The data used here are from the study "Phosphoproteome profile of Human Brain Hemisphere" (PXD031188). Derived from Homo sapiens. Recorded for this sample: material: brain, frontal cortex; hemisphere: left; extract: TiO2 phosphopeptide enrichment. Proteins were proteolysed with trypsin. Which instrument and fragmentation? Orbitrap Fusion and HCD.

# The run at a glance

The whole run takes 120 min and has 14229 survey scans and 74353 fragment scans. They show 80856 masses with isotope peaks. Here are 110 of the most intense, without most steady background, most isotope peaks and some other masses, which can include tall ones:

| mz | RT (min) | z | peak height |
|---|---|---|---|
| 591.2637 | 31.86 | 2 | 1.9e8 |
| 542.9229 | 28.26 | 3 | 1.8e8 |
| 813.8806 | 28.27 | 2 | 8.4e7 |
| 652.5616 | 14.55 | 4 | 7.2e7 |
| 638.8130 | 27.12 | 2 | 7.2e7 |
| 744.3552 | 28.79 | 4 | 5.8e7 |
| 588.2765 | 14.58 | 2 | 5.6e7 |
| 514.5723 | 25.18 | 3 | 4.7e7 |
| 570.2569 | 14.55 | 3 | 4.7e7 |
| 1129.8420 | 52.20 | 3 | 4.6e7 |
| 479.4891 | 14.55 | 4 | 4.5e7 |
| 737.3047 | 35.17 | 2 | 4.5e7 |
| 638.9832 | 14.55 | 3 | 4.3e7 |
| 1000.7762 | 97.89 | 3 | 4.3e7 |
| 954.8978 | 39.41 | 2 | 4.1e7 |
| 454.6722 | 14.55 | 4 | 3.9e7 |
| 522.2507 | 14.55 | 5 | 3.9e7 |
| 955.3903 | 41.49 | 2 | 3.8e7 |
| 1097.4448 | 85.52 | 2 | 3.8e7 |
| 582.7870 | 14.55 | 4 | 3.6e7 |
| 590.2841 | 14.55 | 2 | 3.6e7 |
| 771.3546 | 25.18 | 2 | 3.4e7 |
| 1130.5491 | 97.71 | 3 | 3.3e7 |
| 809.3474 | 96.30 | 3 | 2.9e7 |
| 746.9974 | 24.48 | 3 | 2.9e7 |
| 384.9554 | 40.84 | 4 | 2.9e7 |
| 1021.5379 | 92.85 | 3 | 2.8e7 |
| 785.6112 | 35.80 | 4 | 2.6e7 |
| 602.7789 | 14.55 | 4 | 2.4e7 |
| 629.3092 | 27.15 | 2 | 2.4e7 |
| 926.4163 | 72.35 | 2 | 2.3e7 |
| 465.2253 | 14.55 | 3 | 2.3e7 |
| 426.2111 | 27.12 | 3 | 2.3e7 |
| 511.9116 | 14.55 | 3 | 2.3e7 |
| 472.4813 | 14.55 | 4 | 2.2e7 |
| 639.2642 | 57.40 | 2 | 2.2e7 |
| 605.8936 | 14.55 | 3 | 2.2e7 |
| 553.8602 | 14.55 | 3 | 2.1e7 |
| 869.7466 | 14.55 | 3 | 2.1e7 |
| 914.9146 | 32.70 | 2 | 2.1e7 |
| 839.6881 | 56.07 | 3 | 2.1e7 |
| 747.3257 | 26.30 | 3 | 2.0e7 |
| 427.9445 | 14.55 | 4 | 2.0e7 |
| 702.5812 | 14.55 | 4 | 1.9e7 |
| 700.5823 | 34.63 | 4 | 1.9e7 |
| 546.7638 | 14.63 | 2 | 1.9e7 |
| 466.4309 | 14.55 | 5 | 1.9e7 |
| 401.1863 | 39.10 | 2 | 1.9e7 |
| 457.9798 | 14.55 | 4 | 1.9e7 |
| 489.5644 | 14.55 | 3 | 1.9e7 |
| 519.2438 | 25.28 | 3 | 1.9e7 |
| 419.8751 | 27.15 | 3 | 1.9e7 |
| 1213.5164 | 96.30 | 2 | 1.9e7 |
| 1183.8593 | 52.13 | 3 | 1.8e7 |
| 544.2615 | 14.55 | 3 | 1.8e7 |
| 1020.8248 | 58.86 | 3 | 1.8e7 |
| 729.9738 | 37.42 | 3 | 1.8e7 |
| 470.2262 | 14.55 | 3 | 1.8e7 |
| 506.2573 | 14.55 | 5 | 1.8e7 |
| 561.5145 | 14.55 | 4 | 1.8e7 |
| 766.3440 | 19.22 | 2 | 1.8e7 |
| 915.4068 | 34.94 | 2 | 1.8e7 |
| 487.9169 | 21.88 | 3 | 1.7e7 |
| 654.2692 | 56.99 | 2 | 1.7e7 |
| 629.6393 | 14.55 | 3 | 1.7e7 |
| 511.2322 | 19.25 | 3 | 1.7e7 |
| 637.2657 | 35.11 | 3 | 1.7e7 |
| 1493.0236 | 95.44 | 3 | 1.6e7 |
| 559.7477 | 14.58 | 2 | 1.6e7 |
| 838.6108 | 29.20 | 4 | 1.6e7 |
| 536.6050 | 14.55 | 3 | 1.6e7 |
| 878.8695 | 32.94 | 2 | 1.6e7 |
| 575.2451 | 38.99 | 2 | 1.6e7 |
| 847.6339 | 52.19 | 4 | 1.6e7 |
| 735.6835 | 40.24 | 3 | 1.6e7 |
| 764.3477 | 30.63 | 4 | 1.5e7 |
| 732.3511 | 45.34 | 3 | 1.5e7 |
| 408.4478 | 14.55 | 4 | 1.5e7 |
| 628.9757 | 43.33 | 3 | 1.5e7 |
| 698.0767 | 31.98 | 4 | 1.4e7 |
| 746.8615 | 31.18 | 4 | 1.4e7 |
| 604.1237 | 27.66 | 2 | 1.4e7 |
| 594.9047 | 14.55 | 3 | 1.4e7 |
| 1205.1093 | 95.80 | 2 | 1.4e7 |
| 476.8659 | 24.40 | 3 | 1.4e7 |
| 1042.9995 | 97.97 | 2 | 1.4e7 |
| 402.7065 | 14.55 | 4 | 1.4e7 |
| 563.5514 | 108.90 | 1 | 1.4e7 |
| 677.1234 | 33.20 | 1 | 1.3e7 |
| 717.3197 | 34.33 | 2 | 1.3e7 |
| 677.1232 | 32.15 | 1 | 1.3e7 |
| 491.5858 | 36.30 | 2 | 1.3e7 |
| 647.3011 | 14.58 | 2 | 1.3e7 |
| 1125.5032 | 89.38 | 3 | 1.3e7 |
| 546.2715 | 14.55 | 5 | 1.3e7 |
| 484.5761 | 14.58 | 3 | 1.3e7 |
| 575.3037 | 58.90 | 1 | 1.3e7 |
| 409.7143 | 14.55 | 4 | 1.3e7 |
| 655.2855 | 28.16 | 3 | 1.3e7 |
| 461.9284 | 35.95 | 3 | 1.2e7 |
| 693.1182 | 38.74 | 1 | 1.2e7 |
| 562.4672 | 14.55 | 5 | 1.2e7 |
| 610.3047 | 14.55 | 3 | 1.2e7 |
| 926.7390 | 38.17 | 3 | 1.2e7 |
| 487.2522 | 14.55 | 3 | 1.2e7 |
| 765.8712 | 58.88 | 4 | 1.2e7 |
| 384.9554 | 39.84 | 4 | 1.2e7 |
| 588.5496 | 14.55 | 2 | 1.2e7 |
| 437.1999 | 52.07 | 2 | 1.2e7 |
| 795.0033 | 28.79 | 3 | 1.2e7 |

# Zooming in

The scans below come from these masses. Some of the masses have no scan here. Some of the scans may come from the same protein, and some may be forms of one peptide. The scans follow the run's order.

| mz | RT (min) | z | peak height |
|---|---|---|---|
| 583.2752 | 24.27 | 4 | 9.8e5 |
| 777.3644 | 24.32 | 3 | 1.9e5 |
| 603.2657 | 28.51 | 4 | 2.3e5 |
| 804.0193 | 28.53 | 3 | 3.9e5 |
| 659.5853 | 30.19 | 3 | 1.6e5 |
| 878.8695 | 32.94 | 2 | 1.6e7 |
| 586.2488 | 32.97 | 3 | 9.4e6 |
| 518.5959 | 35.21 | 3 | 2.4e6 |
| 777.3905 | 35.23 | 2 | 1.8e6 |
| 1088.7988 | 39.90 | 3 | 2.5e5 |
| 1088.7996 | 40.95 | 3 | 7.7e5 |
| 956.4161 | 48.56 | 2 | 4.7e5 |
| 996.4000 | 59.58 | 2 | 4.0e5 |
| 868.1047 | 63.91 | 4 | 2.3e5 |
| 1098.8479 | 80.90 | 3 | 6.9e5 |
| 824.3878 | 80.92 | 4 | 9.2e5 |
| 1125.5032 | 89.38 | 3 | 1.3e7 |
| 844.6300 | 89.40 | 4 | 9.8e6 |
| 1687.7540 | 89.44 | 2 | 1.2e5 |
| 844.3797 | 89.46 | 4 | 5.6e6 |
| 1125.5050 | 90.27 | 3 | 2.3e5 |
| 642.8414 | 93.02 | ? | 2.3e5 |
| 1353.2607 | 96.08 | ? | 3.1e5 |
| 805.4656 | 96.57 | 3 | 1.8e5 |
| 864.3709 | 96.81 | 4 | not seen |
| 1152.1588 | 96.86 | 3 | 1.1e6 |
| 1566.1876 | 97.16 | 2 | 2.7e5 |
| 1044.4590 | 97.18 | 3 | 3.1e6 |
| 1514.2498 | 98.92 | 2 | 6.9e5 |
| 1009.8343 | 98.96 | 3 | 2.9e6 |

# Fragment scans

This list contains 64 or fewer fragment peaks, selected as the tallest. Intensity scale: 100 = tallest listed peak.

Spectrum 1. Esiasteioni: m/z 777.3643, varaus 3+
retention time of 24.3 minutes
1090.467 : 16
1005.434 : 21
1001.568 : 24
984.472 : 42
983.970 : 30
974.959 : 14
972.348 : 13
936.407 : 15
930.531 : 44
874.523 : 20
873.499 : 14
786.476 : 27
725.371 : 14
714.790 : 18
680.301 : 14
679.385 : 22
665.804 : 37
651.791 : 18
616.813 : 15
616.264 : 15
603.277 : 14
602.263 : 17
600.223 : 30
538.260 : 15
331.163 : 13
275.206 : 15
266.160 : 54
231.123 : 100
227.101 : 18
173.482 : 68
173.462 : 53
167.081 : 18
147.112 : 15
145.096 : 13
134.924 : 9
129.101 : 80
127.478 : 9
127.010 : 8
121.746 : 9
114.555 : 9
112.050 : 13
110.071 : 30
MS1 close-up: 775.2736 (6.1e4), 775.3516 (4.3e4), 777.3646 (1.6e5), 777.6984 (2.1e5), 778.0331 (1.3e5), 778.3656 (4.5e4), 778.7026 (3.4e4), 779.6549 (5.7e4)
Fragment annotation:
y1: 147.112
y2: 275.206
y9: 786.476
y10: 873.499
y11: 930.531
y12: 1001.568
b2: 266.160
b10: 936.407
y1-H2O: 129.101
y23-H3PO4 2+: 983.970
b11-H3PO4: 1005.434
b13-H3PO4 2+: 616.264
b14-H3PO4 2+: 651.791
b15-H3PO4 2+: 680.301
immonium H: 110.071
y23-H3PO4 2+ M+1: 984.472
Candidate sequences: {"KHPGGGESDAS(ph)PEAGSGGGGVALKK": "85%", "other": "15%"}

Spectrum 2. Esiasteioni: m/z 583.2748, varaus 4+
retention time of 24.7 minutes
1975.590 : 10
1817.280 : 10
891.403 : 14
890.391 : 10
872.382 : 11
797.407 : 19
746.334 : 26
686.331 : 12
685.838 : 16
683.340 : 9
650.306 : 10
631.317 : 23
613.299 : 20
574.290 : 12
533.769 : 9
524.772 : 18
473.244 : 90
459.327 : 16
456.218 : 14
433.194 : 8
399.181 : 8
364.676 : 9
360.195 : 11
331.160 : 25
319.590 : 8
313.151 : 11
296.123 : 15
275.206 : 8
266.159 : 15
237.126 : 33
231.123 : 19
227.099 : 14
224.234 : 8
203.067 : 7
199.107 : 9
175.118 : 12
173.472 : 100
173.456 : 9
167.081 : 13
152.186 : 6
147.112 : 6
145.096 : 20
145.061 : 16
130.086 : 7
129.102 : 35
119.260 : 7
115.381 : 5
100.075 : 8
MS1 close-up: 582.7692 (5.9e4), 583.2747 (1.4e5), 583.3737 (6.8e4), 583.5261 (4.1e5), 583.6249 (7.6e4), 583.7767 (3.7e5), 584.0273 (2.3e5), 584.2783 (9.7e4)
Fragment annotation:
y1: 147.112
y2: 275.206
y4: 459.327
b2: 266.159
b9 2+: 433.194
y1-H2O: 129.102
y1-NH3: 130.086
y19-NH3 2+: 890.391
Candidate sequences: {"KHPGGGESDAS(ph)PEAGSGGGGVALKK": "45%", "KHPGGGESDASPEAGS(ph)GGGGVALKK": "10%", "other": "45%"}
Localization is not certain.

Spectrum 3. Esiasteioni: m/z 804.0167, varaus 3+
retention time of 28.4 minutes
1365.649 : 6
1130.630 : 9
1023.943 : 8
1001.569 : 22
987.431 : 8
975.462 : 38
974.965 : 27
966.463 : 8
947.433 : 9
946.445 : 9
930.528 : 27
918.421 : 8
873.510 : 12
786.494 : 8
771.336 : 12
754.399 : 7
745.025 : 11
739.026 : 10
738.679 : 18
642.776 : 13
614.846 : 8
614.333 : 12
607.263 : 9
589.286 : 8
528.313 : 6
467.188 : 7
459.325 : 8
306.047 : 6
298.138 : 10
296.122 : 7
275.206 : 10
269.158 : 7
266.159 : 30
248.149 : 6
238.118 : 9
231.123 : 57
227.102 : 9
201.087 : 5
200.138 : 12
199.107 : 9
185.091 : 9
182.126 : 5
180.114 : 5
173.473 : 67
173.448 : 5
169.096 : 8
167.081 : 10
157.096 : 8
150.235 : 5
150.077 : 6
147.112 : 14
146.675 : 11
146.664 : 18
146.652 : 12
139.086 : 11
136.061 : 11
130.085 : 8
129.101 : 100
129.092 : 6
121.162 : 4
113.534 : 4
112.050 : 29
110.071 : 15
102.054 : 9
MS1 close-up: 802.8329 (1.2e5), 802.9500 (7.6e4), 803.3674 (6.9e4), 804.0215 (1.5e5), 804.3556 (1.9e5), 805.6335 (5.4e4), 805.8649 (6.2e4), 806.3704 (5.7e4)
Relative to scan 1, the neutral mass is about 79.96 Da heavier. Shared peaks include that scan's b2, y1, y2, y10, y11 and y12.
Fragment annotation:
y1: 147.112
y2: 275.206
y4: 459.325
y10: 873.510
y11: 930.528
y12: 1001.569
y14 2+: 614.333
b2: 266.159
y1-H2O: 129.101
y1-NH3: 130.085
y23-H3PO4 2+: 1023.943
b2-H2O: 248.149
int PEA: 298.138
immonium E: 102.054
immonium H: 110.071
Candidate sequences: {"KHPGGGES(ph)DAS(ph)PEAGSGGGGVALKK": "90%"}

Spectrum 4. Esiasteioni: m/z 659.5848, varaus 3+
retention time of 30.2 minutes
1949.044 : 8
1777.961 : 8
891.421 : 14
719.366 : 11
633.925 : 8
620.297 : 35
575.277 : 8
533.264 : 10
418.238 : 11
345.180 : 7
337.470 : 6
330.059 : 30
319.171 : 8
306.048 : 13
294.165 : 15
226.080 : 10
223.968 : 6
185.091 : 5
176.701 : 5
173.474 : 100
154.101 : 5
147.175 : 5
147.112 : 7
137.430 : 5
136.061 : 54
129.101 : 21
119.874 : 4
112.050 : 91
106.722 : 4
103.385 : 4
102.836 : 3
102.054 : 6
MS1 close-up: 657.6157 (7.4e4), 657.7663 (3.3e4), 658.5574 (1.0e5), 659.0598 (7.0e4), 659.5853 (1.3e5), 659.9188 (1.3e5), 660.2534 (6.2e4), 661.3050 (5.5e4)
Fragment annotation:
y3: 319.171
y4: 418.238
y5: 533.264
y6: 620.297
y7: 719.366
y9: 891.421
b2: 294.165
immonium E: 102.054
Candidate sequences: {"RHS(ph)T(ph)EGEEGDVSDVGSR": "90%"}

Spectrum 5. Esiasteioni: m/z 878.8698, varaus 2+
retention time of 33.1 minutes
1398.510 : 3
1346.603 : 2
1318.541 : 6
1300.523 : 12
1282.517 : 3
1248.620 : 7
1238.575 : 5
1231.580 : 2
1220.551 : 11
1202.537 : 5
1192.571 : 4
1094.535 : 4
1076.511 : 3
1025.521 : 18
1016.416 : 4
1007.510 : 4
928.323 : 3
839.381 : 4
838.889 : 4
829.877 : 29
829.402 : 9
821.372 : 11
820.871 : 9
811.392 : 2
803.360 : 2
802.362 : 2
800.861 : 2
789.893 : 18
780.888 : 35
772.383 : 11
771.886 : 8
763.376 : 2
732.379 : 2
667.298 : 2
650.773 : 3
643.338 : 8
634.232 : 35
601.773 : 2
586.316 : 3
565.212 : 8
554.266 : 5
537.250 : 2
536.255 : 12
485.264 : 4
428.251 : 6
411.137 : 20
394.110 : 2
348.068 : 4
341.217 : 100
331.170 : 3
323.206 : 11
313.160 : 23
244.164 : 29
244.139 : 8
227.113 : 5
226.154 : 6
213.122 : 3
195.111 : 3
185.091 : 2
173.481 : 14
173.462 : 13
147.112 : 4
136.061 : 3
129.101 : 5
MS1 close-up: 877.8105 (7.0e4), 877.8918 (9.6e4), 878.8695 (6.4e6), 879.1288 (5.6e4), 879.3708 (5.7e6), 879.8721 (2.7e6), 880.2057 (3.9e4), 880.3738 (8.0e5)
Fragment annotation:
y1: 147.112
y2: 244.164
y3: 341.217
y4: 428.251
y5: 485.264
y6: 586.316
y7: 643.338
y8: 772.383
y9: 829.402
y11: 1025.521
y14: 1346.603
b2: 244.139
b3: 411.137
b5: 565.212
b8: 928.323
y1-H2O: 129.101
y2-H2O: 226.154
y3-H2O: 323.206
y9-H2O: 811.392
y11-H2O: 1007.510
y12-H3PO4: 1094.535
y14-H3PO4: 1248.620
b2-NH3: 227.113
b3-H3PO4: 313.160
b3-NH3: 394.110
b6-H3PO4: 634.232
b10-H3PO4: 1016.416
b14-H3PO4: 1318.541
b14-H2O: 1398.510
precursor-H3PO4 2+: 829.877
int SP: 185.091
int PP: 195.111
Candidate sequences: {"SRS(ph)PGS(ph)PVGEGTGSPPK": "99%"}

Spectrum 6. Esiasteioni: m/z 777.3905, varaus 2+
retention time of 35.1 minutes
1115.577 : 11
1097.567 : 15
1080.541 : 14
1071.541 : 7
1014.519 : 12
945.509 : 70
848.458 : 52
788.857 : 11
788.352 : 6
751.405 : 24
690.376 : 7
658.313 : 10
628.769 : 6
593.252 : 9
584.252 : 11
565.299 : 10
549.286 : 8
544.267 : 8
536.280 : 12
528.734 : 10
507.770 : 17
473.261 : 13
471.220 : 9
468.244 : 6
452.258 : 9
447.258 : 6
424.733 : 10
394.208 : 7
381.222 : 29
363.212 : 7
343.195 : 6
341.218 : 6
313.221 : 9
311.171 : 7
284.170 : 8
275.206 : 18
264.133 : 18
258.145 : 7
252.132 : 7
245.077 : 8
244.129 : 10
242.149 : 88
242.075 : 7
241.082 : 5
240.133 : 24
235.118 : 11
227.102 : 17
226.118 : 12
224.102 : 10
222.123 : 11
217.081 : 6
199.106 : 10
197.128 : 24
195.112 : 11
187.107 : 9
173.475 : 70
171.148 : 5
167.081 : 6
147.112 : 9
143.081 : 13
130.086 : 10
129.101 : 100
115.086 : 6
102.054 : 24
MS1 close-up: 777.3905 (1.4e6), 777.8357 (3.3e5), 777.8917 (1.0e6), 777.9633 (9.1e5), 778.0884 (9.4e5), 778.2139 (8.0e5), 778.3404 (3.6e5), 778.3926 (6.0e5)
Fragment annotation:
y1: 147.112
y2: 284.170
y3: 381.222
y4: 452.258
y7: 751.405
y8: 848.458
y8 2+: 424.733
y9: 945.509
y9 2+: 473.261
b2: 143.081
b3: 242.149
b4: 341.218
y1-H2O: 129.101
y1-NH3: 130.086
y3-H2O: 363.212
y5-NH3: 536.280
y10-H3PO4 2+: 507.770
y11-H3PO4: 1115.577
a2: 115.086
a4: 313.221
int PPTTA: 468.244
Candidate sequences: {"AAVVTS(ph)PPPTTAPHK": "98%"}

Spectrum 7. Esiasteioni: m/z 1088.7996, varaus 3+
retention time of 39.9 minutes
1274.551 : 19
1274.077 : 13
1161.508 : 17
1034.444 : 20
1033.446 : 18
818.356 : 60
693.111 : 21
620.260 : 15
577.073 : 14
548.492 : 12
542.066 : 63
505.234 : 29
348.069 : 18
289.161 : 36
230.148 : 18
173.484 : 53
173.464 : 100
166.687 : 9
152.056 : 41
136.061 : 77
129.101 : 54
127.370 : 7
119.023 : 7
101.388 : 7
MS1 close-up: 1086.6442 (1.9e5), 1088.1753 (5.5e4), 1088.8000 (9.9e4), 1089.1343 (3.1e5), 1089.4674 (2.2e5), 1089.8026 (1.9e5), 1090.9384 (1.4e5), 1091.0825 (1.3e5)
Fragment annotation:
y3: 289.161
y5: 505.234
y6: 620.260
y8: 818.356
y10: 1033.446
y11: 1161.508
b2: 230.148
b23-H3PO4 2+: 1274.077
y10 M+1: 1034.444
Candidate sequences: {"TKEYVS(ph)NDAAQSDDEEKLQSQPTDTDGGR": "40%", "TKEYVSNDAAQS(ph)DDEEKLQSQPTDTDGGR": "25%", "TKEY(ph)VSNDAAQSDDEEKLQSQPTDTDGGR": "20%", "other": "15%"}
Localization is not certain.

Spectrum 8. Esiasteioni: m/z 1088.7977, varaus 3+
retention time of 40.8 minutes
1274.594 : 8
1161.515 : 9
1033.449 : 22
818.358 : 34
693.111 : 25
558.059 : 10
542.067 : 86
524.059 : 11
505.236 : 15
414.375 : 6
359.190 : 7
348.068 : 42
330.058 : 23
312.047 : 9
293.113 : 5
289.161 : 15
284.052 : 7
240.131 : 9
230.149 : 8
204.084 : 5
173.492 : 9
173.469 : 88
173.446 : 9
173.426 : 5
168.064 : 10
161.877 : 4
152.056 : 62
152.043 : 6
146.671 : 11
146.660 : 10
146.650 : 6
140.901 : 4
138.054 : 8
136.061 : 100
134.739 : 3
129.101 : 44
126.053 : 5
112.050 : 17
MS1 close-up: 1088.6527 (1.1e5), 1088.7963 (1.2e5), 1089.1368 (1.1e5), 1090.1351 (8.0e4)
Fragment annotation:
y3: 289.161
y5: 505.236
y8: 818.358
y10: 1033.449
y11: 1161.515
y12: 1274.594
b2: 230.149
b3: 359.190
Candidate sequences: {"TKEYVS(ph)NDAAQSDDEEKLQSQPTDTDGGR": "40%", "TKEY(ph)VSNDAAQSDDEEKLQSQPTDTDGGR": "30%", "TKEYVSNDAAQS(ph)DDEEKLQSQPTDTDGGR": "20%", "other": "10%"}
Localization is not certain.

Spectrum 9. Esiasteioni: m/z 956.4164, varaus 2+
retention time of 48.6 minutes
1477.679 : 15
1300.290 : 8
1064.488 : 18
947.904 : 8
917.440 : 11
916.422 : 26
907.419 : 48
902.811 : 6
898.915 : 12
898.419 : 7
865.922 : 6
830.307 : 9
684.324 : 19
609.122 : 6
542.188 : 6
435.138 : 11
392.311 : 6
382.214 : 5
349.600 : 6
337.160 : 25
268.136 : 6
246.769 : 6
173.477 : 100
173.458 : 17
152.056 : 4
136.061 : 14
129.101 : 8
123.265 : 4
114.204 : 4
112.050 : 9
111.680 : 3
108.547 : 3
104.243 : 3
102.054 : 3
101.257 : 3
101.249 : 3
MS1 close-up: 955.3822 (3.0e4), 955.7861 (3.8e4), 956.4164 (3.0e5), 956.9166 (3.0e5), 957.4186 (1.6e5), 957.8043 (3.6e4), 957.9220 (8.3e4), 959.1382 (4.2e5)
Fragment annotation:
y6: 684.324
y10: 1064.488
y14: 1477.679
b2: 268.136
b3: 435.138
b3-H3PO4: 337.160
b7-H2O: 830.307
precursor-H3PO4 2+: 907.419
precursor-NH3 2+: 947.904
Candidate sequences: {"(pyro)-QRS(ph)PTQSPPADTSFSSR": "90%"}

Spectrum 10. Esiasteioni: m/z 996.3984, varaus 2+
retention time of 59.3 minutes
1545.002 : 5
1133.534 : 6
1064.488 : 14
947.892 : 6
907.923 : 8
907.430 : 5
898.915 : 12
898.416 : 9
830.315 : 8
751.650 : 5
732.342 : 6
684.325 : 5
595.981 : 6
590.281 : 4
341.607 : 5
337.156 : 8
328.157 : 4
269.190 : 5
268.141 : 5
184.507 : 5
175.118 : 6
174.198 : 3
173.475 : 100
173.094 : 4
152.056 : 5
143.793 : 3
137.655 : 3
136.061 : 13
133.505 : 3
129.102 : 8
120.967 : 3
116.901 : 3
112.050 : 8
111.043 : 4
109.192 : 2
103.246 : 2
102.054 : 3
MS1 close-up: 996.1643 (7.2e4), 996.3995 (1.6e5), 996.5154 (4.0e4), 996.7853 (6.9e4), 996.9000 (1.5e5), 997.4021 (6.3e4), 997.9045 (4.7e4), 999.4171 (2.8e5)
Relative to scan 9, the neutral mass is about 79.96 Da heavier. The peaks in common include that scan's b2, y6 and y10.
Fragment annotation:
y1: 175.118
y6: 684.325
y10: 1064.488
b2: 268.141
y11-H3PO4: 1133.534
b3-H3PO4: 337.156
b7-H3PO4: 830.315
Candidate sequences: {"(pyro)-QRS(ph)PTQS(ph)PPADTSFSSR": "85%", "other": "15%"}

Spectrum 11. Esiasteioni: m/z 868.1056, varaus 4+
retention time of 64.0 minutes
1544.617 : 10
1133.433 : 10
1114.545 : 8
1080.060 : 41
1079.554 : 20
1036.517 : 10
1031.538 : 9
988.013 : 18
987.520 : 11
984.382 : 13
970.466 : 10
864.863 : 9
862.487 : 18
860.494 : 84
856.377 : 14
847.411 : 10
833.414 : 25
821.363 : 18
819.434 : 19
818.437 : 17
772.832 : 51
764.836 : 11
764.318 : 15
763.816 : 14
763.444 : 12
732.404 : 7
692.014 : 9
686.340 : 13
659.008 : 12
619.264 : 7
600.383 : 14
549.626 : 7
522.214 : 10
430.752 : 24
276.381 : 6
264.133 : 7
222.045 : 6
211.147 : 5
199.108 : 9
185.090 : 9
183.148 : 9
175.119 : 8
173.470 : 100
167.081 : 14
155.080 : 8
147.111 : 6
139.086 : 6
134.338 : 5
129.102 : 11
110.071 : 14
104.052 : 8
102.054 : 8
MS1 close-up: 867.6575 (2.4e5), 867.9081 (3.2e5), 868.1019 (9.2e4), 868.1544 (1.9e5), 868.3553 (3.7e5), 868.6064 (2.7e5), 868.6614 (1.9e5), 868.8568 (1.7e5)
Fragment annotation:
y1: 147.111
y5: 600.383
y6: 763.444
y7: 860.494
y7 2+: 430.752
b6: 686.340
b7: 833.414
b8: 970.466
b13 2+: 772.832
b14 2+: 821.363
b15 2+: 864.863
y1-H2O: 129.102
y9-NH3: 1031.538
y19-H2O 2+: 1133.433
b13-H2O 2+: 763.816
b13-NH3 2+: 764.318
b15-NH3 2+: 856.377
int PS-H2O: 167.081
int PS: 185.090
immonium E: 102.054
immonium M: 104.052
immonium H: 110.071
Candidate sequences: {"SVRDEVFHTDQDDPSS(ph)S(ph)DDEGMPYTRPVK": "40%", "SVRDEVFHTDQDDPS(ph)SS(ph)DDEGMPYTRPVK": "25%", "SVRDEVFHTDQDDPS(ph)S(ph)SDDEGMPYTRPVK": "20%", "other": "15%"}
Localization is not certain.

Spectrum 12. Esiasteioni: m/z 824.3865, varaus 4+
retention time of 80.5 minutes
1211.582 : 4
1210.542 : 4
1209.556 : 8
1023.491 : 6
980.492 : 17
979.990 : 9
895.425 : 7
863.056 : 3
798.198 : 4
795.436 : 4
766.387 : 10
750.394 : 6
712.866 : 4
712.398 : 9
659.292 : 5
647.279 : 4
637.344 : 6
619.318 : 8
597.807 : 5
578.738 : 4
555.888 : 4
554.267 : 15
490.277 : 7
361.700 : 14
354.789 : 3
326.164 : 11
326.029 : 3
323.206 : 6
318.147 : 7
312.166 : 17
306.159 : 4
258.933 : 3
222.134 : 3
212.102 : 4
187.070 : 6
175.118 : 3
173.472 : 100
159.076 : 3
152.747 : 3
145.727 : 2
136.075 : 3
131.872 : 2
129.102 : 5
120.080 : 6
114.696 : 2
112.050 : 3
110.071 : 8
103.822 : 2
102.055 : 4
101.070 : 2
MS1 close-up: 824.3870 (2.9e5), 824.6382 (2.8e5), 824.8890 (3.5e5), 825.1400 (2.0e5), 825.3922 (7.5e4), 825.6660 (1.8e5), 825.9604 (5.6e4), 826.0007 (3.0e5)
Fragment annotation:
y1: 175.118
y2: 306.159
y4: 490.277
y5: 619.318
y6: 766.387
y7: 895.425
y8: 1023.491
y10: 1209.556
y16 2+: 979.990
b6-H3PO4: 554.267
b7-H3PO4 2+: 326.164
b8-H3PO4: 750.394
int PPK: 323.206
int PPKWQ: 637.344
immonium Q: 101.070
immonium E: 102.055
immonium F: 120.080
y16 2+ M+1: 980.492
Candidate sequences: {"SRSPGS(ph)PVGEGTGSPPKWQIGEQEFEALMR": "40%", "SRS(ph)PGSPVGEGTGSPPKWQIGEQEFEALMR": "30%", "S(ph)RSPGSPVGEGTGSPPKWQIGEQEFEALMR": "15%", "other": "15%"}
Localization is not certain.

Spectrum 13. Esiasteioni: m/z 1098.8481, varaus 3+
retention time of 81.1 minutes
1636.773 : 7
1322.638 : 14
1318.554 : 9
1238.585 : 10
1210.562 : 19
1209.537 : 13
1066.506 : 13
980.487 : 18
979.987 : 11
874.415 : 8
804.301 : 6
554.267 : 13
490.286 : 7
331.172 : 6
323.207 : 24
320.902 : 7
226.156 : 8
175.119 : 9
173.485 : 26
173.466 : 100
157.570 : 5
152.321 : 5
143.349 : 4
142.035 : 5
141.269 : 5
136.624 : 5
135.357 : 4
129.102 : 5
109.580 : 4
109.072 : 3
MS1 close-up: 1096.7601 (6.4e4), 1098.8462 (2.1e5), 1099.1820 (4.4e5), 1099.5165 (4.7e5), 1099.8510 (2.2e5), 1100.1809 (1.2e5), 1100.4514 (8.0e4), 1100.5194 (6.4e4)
Fragment annotation:
y1: 175.119
y4: 490.286
y10: 1209.537
y11: 1322.638
y13: 1636.773
y16 2+: 979.987
b3: 331.172
y14-NH3 2+: 874.415
b6-H3PO4: 554.267
b14-H3PO4: 1238.585
b14-H2O: 1318.554
int PPK: 323.207
y16 2+ M+1: 980.487
Candidate sequences: {"SRSPGS(ph)PVGEGTGSPPKWQIGEQEFEALMR": "50%", "SRSPGSPVGEGTGS(ph)PPKWQIGEQEFEALMR": "25%", "SRS(ph)PGSPVGEGTGSPPKWQIGEQEFEALMR": "5%", "other": "20%"}
Localization is not certain.

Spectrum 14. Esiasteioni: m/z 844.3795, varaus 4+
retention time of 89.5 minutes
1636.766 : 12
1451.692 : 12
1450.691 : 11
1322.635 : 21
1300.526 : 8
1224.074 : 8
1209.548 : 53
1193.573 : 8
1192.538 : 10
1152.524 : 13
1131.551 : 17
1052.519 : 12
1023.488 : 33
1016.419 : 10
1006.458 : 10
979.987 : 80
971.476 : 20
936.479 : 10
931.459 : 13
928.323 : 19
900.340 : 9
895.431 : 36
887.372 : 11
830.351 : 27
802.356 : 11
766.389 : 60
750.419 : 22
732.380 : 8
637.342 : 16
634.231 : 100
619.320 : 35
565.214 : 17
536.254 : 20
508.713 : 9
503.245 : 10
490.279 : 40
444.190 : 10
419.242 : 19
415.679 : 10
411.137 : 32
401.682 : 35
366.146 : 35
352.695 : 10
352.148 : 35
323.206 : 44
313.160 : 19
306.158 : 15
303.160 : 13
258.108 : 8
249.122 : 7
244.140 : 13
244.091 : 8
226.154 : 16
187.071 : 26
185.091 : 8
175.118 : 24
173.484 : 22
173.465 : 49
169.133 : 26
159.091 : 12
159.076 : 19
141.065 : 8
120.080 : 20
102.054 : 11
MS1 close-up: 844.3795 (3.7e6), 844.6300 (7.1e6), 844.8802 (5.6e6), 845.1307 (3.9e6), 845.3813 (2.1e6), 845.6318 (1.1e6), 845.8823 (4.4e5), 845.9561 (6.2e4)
Against scan 5, the neutral mass is about 1617.76 Da heavier. Shared peaks include scan 5's b2, b3, b5 and b8.
Fragment annotation:
y1: 175.118
y2: 306.158
y3: 419.242
y4: 490.279
y5: 619.320
y6: 766.389
y7: 895.431
y8: 1023.488
y9: 1152.524
y10: 1209.548
y11: 1322.635
y12: 1450.691
y13: 1636.766
y15 2+: 931.459
y16 2+: 979.987
y22 2+: 1224.074
b2: 244.140
b3: 411.137
b5: 565.214
b8: 928.323
y8-NH3: 1006.458
y8-H2O 2+: 503.245
y16-NH3 2+: 971.476
b3-H3PO4: 313.160
b6-H3PO4: 634.231
b7-H3PO4 2+: 366.146
b8-H3PO4: 830.351
b8-H3PO4 2+: 415.679
b9-H3PO4: 887.372
b9-H3PO4 2+: 444.190
b10-H3PO4: 1016.419
b10-H3PO4 2+: 508.713
int GT-H2O: 141.065
int GT: 159.076
int SP: 185.091
int GE: 187.071
int PK: 226.154
int GEG: 244.091
int EQ: 258.108
int PPK: 323.206
int PPKWQ: 637.342
immonium E: 102.054
immonium F: 120.080
immonium W: 159.091
y12 M+1: 1451.692
Candidate sequences: {"SRS(ph)PGS(ph)PVGEGTGSPPKWQIGEQEFEALMR": "95%"}

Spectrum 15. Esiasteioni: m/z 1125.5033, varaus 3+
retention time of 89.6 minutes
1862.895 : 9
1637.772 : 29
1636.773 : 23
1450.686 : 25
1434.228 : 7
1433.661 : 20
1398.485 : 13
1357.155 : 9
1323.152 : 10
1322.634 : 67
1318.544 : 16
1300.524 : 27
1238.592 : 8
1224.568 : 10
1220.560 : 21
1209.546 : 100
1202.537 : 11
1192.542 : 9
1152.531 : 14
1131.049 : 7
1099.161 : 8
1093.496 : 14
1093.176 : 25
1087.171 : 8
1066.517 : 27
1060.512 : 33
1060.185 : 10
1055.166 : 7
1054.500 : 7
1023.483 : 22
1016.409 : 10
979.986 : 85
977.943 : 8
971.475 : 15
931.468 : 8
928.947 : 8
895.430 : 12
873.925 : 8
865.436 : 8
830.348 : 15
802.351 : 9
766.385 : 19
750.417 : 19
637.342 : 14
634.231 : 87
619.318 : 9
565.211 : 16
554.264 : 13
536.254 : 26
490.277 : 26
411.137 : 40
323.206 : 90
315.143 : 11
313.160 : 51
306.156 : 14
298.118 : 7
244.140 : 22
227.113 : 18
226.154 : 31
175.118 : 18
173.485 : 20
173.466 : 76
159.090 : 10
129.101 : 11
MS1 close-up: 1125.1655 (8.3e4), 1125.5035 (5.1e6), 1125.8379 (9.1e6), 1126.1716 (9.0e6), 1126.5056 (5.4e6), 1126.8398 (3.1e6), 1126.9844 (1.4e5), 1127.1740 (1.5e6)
Same neutral mass as scan 14, at another charge and at about the same time. Shared peaks include that scan's y8, y9, y10, y11, y12, y13, y15 2+ and y16 2+.
Fragment annotation:
y1: 175.118
y2: 306.156
y4: 490.277
y5: 619.318
y6: 766.385
y7: 895.430
y8: 1023.483
y9: 1152.531
y10: 1209.546
y11: 1322.634
y12: 1450.686
y13: 1636.773
y15 2+: 931.468
y16 2+: 979.986
y20 2+: 1131.049
b2: 244.140
b3: 411.137
b5: 565.211
y12-NH3: 1433.661
y14-H2O 2+: 873.925
y16-NH3 2+: 971.475
b2-NH3: 227.113
b3-H3PO4: 313.160
b6-H3PO4: 634.231
b8-H3PO4: 830.348
b10-H3PO4: 1016.409
b14-H3PO4: 1318.544
b14-H2O: 1398.485
b19-H3PO4 2+: 977.943
int PK: 226.154
int WQ: 315.143
int PPK: 323.206
int PPKWQ: 637.342
immonium W: 159.090
y13 M+1: 1637.772
Candidate sequences: {"SRS(ph)PGS(ph)PVGEGTGSPPKWQIGEQEFEALMR": "98%"}

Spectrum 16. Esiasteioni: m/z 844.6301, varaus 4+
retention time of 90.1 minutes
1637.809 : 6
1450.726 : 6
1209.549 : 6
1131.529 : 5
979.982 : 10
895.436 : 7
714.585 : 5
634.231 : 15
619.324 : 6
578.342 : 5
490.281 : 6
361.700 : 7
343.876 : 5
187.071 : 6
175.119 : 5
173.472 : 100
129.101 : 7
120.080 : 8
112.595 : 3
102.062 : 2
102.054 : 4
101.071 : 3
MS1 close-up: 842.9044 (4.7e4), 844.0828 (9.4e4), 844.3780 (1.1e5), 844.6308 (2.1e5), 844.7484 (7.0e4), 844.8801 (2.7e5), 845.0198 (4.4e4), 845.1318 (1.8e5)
Fragment annotation:
y1: 175.119
y4: 490.281
y5: 619.324
y7: 895.436
y10: 1209.549
y16 2+: 979.982
b6-H3PO4: 634.231
immonium Q: 101.071
immonium E: 102.054
immonium F: 120.080
Candidate sequences: {"SRS(ph)PGS(ph)PVGEGTGSPPKWQIGEQEFEALMR with an M+1 precursor": "45%", "S(ph)RSPGS(ph)PVGEGTGSPPKWQIGEQEFEALMR with an M+1 precursor": "15%", "S(ph)RS(ph)PGSPVGEGTGSPPKWQIGEQEFEALMR with an M+1 precursor": "10%", "SRS(ph)PGSPVGEGTGS(ph)PPKWQIGEQEFEALMR with an M+1 precursor": "10%", "other": "20%"}
Localization is not certain.

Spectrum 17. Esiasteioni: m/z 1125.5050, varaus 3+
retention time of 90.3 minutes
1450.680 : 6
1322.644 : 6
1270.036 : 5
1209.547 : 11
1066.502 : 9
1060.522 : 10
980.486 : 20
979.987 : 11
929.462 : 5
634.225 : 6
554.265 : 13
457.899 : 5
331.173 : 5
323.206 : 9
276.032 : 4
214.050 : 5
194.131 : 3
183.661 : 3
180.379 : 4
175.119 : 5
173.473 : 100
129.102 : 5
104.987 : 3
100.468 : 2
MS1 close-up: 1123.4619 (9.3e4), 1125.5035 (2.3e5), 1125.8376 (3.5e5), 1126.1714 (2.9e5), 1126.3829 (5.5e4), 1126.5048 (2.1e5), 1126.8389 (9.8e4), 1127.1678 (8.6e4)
Fragment annotation:
y1: 175.119
y10: 1209.547
y11: 1322.644
y12: 1450.680
y16 2+: 979.987
b3: 331.173
b6-H3PO4: 554.265
b6-H2O: 634.225
int PPK: 323.206
y16 2+ M+1: 980.486
Candidate sequences: {"SRSPGS(ph)PVGEGTGS(ph)PPKWQIGEQEFEALMR": "40%", "SRS(ph)PGSPVGEGTGS(ph)PPKWQIGEQEFEALMR": "10%", "other": "50%"}
Localization is not certain.

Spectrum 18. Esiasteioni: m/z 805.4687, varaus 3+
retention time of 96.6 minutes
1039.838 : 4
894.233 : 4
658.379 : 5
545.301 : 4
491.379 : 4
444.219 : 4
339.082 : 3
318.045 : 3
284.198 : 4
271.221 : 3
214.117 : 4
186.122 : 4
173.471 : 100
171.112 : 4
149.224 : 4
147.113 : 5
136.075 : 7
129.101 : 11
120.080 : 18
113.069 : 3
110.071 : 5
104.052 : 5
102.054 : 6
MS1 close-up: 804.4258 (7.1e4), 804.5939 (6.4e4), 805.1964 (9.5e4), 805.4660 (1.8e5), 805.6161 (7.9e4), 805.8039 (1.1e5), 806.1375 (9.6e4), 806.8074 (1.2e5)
Fragment annotation:
y1: 147.113
y6: 658.379
b2: 171.112
b3: 284.198
b6: 545.301
y1-H2O: 129.101
int GVG: 214.117
immonium E: 102.054
immonium M: 104.052
immonium F: 120.080
Candidate sequences: {"IGLFGGAGVGKTVLIMELINNVAK": "60%", "other": "40%"}

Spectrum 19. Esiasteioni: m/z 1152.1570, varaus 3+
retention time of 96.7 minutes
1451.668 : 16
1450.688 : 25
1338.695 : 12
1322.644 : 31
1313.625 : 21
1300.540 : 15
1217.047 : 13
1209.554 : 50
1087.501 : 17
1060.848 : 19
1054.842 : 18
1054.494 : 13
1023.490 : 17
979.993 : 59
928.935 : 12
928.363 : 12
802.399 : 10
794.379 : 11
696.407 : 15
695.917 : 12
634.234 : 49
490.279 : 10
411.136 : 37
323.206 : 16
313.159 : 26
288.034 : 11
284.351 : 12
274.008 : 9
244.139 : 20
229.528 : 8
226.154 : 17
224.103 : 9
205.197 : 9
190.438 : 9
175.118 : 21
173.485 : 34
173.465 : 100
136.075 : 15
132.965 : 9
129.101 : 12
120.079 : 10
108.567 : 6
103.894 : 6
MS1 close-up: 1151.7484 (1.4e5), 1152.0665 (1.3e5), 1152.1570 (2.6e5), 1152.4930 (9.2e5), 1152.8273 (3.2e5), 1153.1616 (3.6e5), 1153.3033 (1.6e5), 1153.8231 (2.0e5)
Compared with scan 14, this peptide measures about 79.96 Da heavier. The peaks in common include that scan's b3, y1, y4, y8, y10, y11, y12 and y16 2+.
Fragment annotation:
y1: 175.118
y4: 490.279
y8: 1023.490
y10: 1209.554
y11: 1322.644
y12: 1450.688
y16 2+: 979.993
b2: 244.139
b3: 411.136
y17-H2O 2+: 1054.494
b3-H3PO4: 313.159
b6-H3PO4: 634.234
int PK: 226.154
int PPK: 323.206
immonium F: 120.079
Candidate sequences: {"SRS(ph)PGS(ph)PVGEGTGS(ph)PPKWQIGEQEFEALMR": "70%", "SRS(ph)PGS(ph)PVGEGT(ph)GSPPKWQIGEQEFEALMR": "10%", "other": "20%"}
Localization is not certain.

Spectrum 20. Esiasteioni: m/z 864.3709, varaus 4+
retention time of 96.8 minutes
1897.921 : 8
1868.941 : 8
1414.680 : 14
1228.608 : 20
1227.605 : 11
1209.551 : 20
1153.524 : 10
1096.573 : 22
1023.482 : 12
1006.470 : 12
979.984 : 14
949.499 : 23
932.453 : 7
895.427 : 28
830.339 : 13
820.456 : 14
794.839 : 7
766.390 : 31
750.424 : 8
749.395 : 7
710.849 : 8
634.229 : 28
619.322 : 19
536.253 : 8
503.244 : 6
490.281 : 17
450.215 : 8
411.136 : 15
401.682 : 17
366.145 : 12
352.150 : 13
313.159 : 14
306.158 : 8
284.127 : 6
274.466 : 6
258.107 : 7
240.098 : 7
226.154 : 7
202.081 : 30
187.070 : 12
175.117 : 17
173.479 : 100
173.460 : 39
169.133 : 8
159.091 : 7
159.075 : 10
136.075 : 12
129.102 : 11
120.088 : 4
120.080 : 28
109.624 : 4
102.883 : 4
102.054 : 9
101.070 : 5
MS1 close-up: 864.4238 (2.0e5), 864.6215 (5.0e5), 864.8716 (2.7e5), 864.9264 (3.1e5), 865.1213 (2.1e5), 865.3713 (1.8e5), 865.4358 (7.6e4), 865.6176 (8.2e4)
Against scan 14, the neutral mass is about 79.97 Da heavier. Shared peaks include scan 14's y2, y4, y5, y6, y7, y8, y10 and y16 2+.
Fragment annotation:
y1: 175.117
y2: 306.158
y4: 490.281
y5: 619.322
y6: 766.390
y7: 895.427
y8: 1023.482
y10: 1209.551
y16 2+: 979.984
b3: 411.136
y8-NH3: 1006.470
y8-H2O 2+: 503.244
b3-H3PO4: 313.159
b6-H3PO4: 634.229
b7-H3PO4 2+: 366.145
b8-H3PO4: 830.339
int PPKWQI: 750.424
immonium Q: 101.070
immonium E: 102.054
immonium F: 120.080
immonium W: 159.091
Candidate sequences: {"SRS(ph)PGS(ph)PVGEGTGS(ph)PPKWQIGEQEFEALMR": "60%", "S(ph)RSPGS(ph)PVGEGTGS(ph)PPKWQIGEQEFEALMR": "20%", "SRS(ph)PGS(ph)PVGEGT(ph)GSPPKWQIGEQEFEALMR": "10%", "other": "10%"}
Localization is not certain.

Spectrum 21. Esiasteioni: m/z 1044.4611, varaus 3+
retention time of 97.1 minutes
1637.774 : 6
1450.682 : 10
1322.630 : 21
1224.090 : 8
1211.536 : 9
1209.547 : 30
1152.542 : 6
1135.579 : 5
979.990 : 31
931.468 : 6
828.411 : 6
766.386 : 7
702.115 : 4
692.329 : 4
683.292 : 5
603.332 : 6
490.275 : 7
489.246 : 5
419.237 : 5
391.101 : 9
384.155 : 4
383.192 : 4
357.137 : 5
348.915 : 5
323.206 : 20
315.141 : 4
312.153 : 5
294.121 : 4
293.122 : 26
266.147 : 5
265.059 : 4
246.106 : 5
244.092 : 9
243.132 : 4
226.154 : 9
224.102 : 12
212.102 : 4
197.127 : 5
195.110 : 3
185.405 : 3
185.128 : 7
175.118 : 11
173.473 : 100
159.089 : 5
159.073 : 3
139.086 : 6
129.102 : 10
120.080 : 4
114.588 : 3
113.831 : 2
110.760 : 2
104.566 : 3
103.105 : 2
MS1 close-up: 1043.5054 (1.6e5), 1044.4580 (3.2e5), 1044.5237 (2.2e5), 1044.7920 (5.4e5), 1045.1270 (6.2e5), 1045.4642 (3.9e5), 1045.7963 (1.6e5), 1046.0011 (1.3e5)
Against scan 15, this peptide measures about 243.13 Da lighter. Shared peaks include scan 15's y4, y6, y9, y10, y11, y12, y15 2+ and y16 2+.
Fragment annotation:
y1: 175.118
y3: 419.237
y4: 490.275
y6: 766.386
y9: 1152.542
y10: 1209.547
y11: 1322.630
y12: 1450.682
y15 2+: 931.468
y16 2+: 979.990
y22 2+: 1224.090
b2: 265.059
b3-H3PO4: 224.102
b4-H3PO4: 391.101
int GEG: 244.092
int TGS: 246.106
int PPK: 323.206
int PVGE: 383.192
immonium F: 120.080
immonium W: 159.089
Candidate sequences: {"S(ph)PGS(ph)PVGEGTGSPPKWQIGEQEFEALMR": "85%", "S(ph)PGSPVGEGTGS(ph)PPKWQIGEQEFEALMR": "10%"}
Localization is not certain.

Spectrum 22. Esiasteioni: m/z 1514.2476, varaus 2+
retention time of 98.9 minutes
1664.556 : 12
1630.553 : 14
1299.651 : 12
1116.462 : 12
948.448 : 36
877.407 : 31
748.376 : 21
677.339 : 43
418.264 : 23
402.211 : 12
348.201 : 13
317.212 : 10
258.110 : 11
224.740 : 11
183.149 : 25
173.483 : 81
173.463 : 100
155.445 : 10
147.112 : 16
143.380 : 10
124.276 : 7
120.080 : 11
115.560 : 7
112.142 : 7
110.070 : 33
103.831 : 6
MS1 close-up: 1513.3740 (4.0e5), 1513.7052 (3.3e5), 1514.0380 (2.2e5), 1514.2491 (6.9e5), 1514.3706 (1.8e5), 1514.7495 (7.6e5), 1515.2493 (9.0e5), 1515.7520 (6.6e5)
Fragment annotation:
y1: 147.112
y3: 317.212
y4: 418.264
b6: 677.339
b7: 748.376
b8: 877.407
b9: 948.448
int PIH: 348.201
immonium H: 110.070
immonium F: 120.080
Candidate sequences: {"(pyro)-QFAPIHAEAPEFMEMSVEQEILVTGIK": "90%"}

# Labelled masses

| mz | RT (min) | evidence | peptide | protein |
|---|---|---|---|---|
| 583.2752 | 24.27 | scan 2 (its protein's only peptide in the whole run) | KHPGGGESDAS(ph)PEAGSGGGGVALKK (only a guess) | SLC7A8, if the peptide is right (rests on one peptide) |
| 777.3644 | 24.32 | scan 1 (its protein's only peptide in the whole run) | KHPGGGESDAS(ph)PEAGSGGGGVALKK | SLC7A8 (rests on one peptide) |
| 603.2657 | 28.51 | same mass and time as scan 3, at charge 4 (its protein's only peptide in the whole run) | KHPGGGES(ph)DAS(ph)PEAGSGGGGVALKK | SLC7A8 (rests on one peptide) |
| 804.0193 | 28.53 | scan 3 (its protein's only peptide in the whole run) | KHPGGGES(ph)DAS(ph)PEAGSGGGGVALKK | SLC7A8 (rests on one peptide) |
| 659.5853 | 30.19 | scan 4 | RHS(ph)T(ph)EGEEGDVSDVGSR | FBXO41 |
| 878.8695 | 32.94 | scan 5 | SRS(ph)PGS(ph)PVGEGTGSPPK | ADD1 |
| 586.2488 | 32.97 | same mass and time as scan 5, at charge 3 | SRS(ph)PGS(ph)PVGEGTGSPPK | ADD1 |
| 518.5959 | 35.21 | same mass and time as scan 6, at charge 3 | AAVVTS(ph)PPPTTAPHK | ADD1 |
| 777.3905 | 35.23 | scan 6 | AAVVTS(ph)PPPTTAPHK | ADD1 |
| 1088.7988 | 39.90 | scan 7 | TKEYVS(ph)NDAAQSDDEEKLQSQPTDTDGGR (site uncertain) | WDR44 |
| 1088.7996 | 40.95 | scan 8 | TKEYVS(ph)NDAAQSDDEEKLQSQPTDTDGGR (site uncertain) | WDR44 |
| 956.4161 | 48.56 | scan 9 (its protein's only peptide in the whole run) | (pyro)-QRS(ph)PTQSPPADTSFSSR | RIMS1 (rests on one peptide) |
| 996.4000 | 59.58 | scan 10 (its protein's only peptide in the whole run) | (pyro)-QRS(ph)PTQS(ph)PPADTSFSSR | RIMS1 (rests on one peptide) |
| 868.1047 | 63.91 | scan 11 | SVRDEVFHTDQDDPSS(ph)S(ph)DDEGMPYTRPVK (site uncertain) | WDR44 |
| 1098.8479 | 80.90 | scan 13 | SRSPGS(ph)PVGEGTGSPPKWQIGEQEFEALMR (site uncertain) | ADD1 |
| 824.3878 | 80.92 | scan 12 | SRSPGS(ph)PVGEGTGSPPKWQIGEQEFEALMR (site uncertain) | ADD1 |
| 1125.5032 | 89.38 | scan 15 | SRS(ph)PGS(ph)PVGEGTGSPPKWQIGEQEFEALMR | ADD1 |
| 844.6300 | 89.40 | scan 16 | SRS(ph)PGS(ph)PVGEGTGSPPKWQIGEQEFEALMR with an M+1 precursor (only a guess) | ADD1, if the peptide is right |
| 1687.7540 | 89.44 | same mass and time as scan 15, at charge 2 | SRS(ph)PGS(ph)PVGEGTGSPPKWQIGEQEFEALMR | ADD1 |
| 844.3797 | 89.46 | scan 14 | SRS(ph)PGS(ph)PVGEGTGSPPKWQIGEQEFEALMR | ADD1 |
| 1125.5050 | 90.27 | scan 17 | SRSPGS(ph)PVGEGTGS(ph)PPKWQIGEQEFEALMR (only a guess) | ADD1, if the peptide is right |
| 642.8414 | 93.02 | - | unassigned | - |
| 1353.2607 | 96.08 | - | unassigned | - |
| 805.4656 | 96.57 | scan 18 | IGLFGGAGVGKTVLIMELINNVAK (uncertain) | ATP5F1B, if the peptide is right |
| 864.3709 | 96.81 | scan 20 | SRS(ph)PGS(ph)PVGEGTGS(ph)PPKWQIGEQEFEALMR (site uncertain) | ADD1 |
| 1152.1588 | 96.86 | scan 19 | SRS(ph)PGS(ph)PVGEGTGS(ph)PPKWQIGEQEFEALMR (uncertain) | ADD1, if the peptide is right |
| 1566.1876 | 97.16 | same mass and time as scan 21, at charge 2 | S(ph)PGS(ph)PVGEGTGSPPKWQIGEQEFEALMR (site uncertain) | ADD1 |
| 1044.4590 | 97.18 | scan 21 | S(ph)PGS(ph)PVGEGTGSPPKWQIGEQEFEALMR (site uncertain) | ADD1 |
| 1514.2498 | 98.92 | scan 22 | (pyro)-QFAPIHAEAPEFMEMSVEQEILVTGIK | ATP5F1B |
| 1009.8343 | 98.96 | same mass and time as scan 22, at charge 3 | (pyro)-QFAPIHAEAPEFMEMSVEQEILVTGIK | ATP5F1B |

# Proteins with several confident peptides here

- Scans 5, 6, 12, 13, 14, 15, 20 and 21: 4 peptides of Alpha-adducin (ADD1, P35611). These scans cover residues 7-21 and 353-382 of its 737 residues. Scans 16, 17 and 19 may belong here too.
- Scans 7, 8 and 11: 2 peptides of WD repeat-containing protein 44 (WDR44, Q5JSH3). These scans cover residues 392-420 and 456-484 of its 913 residues.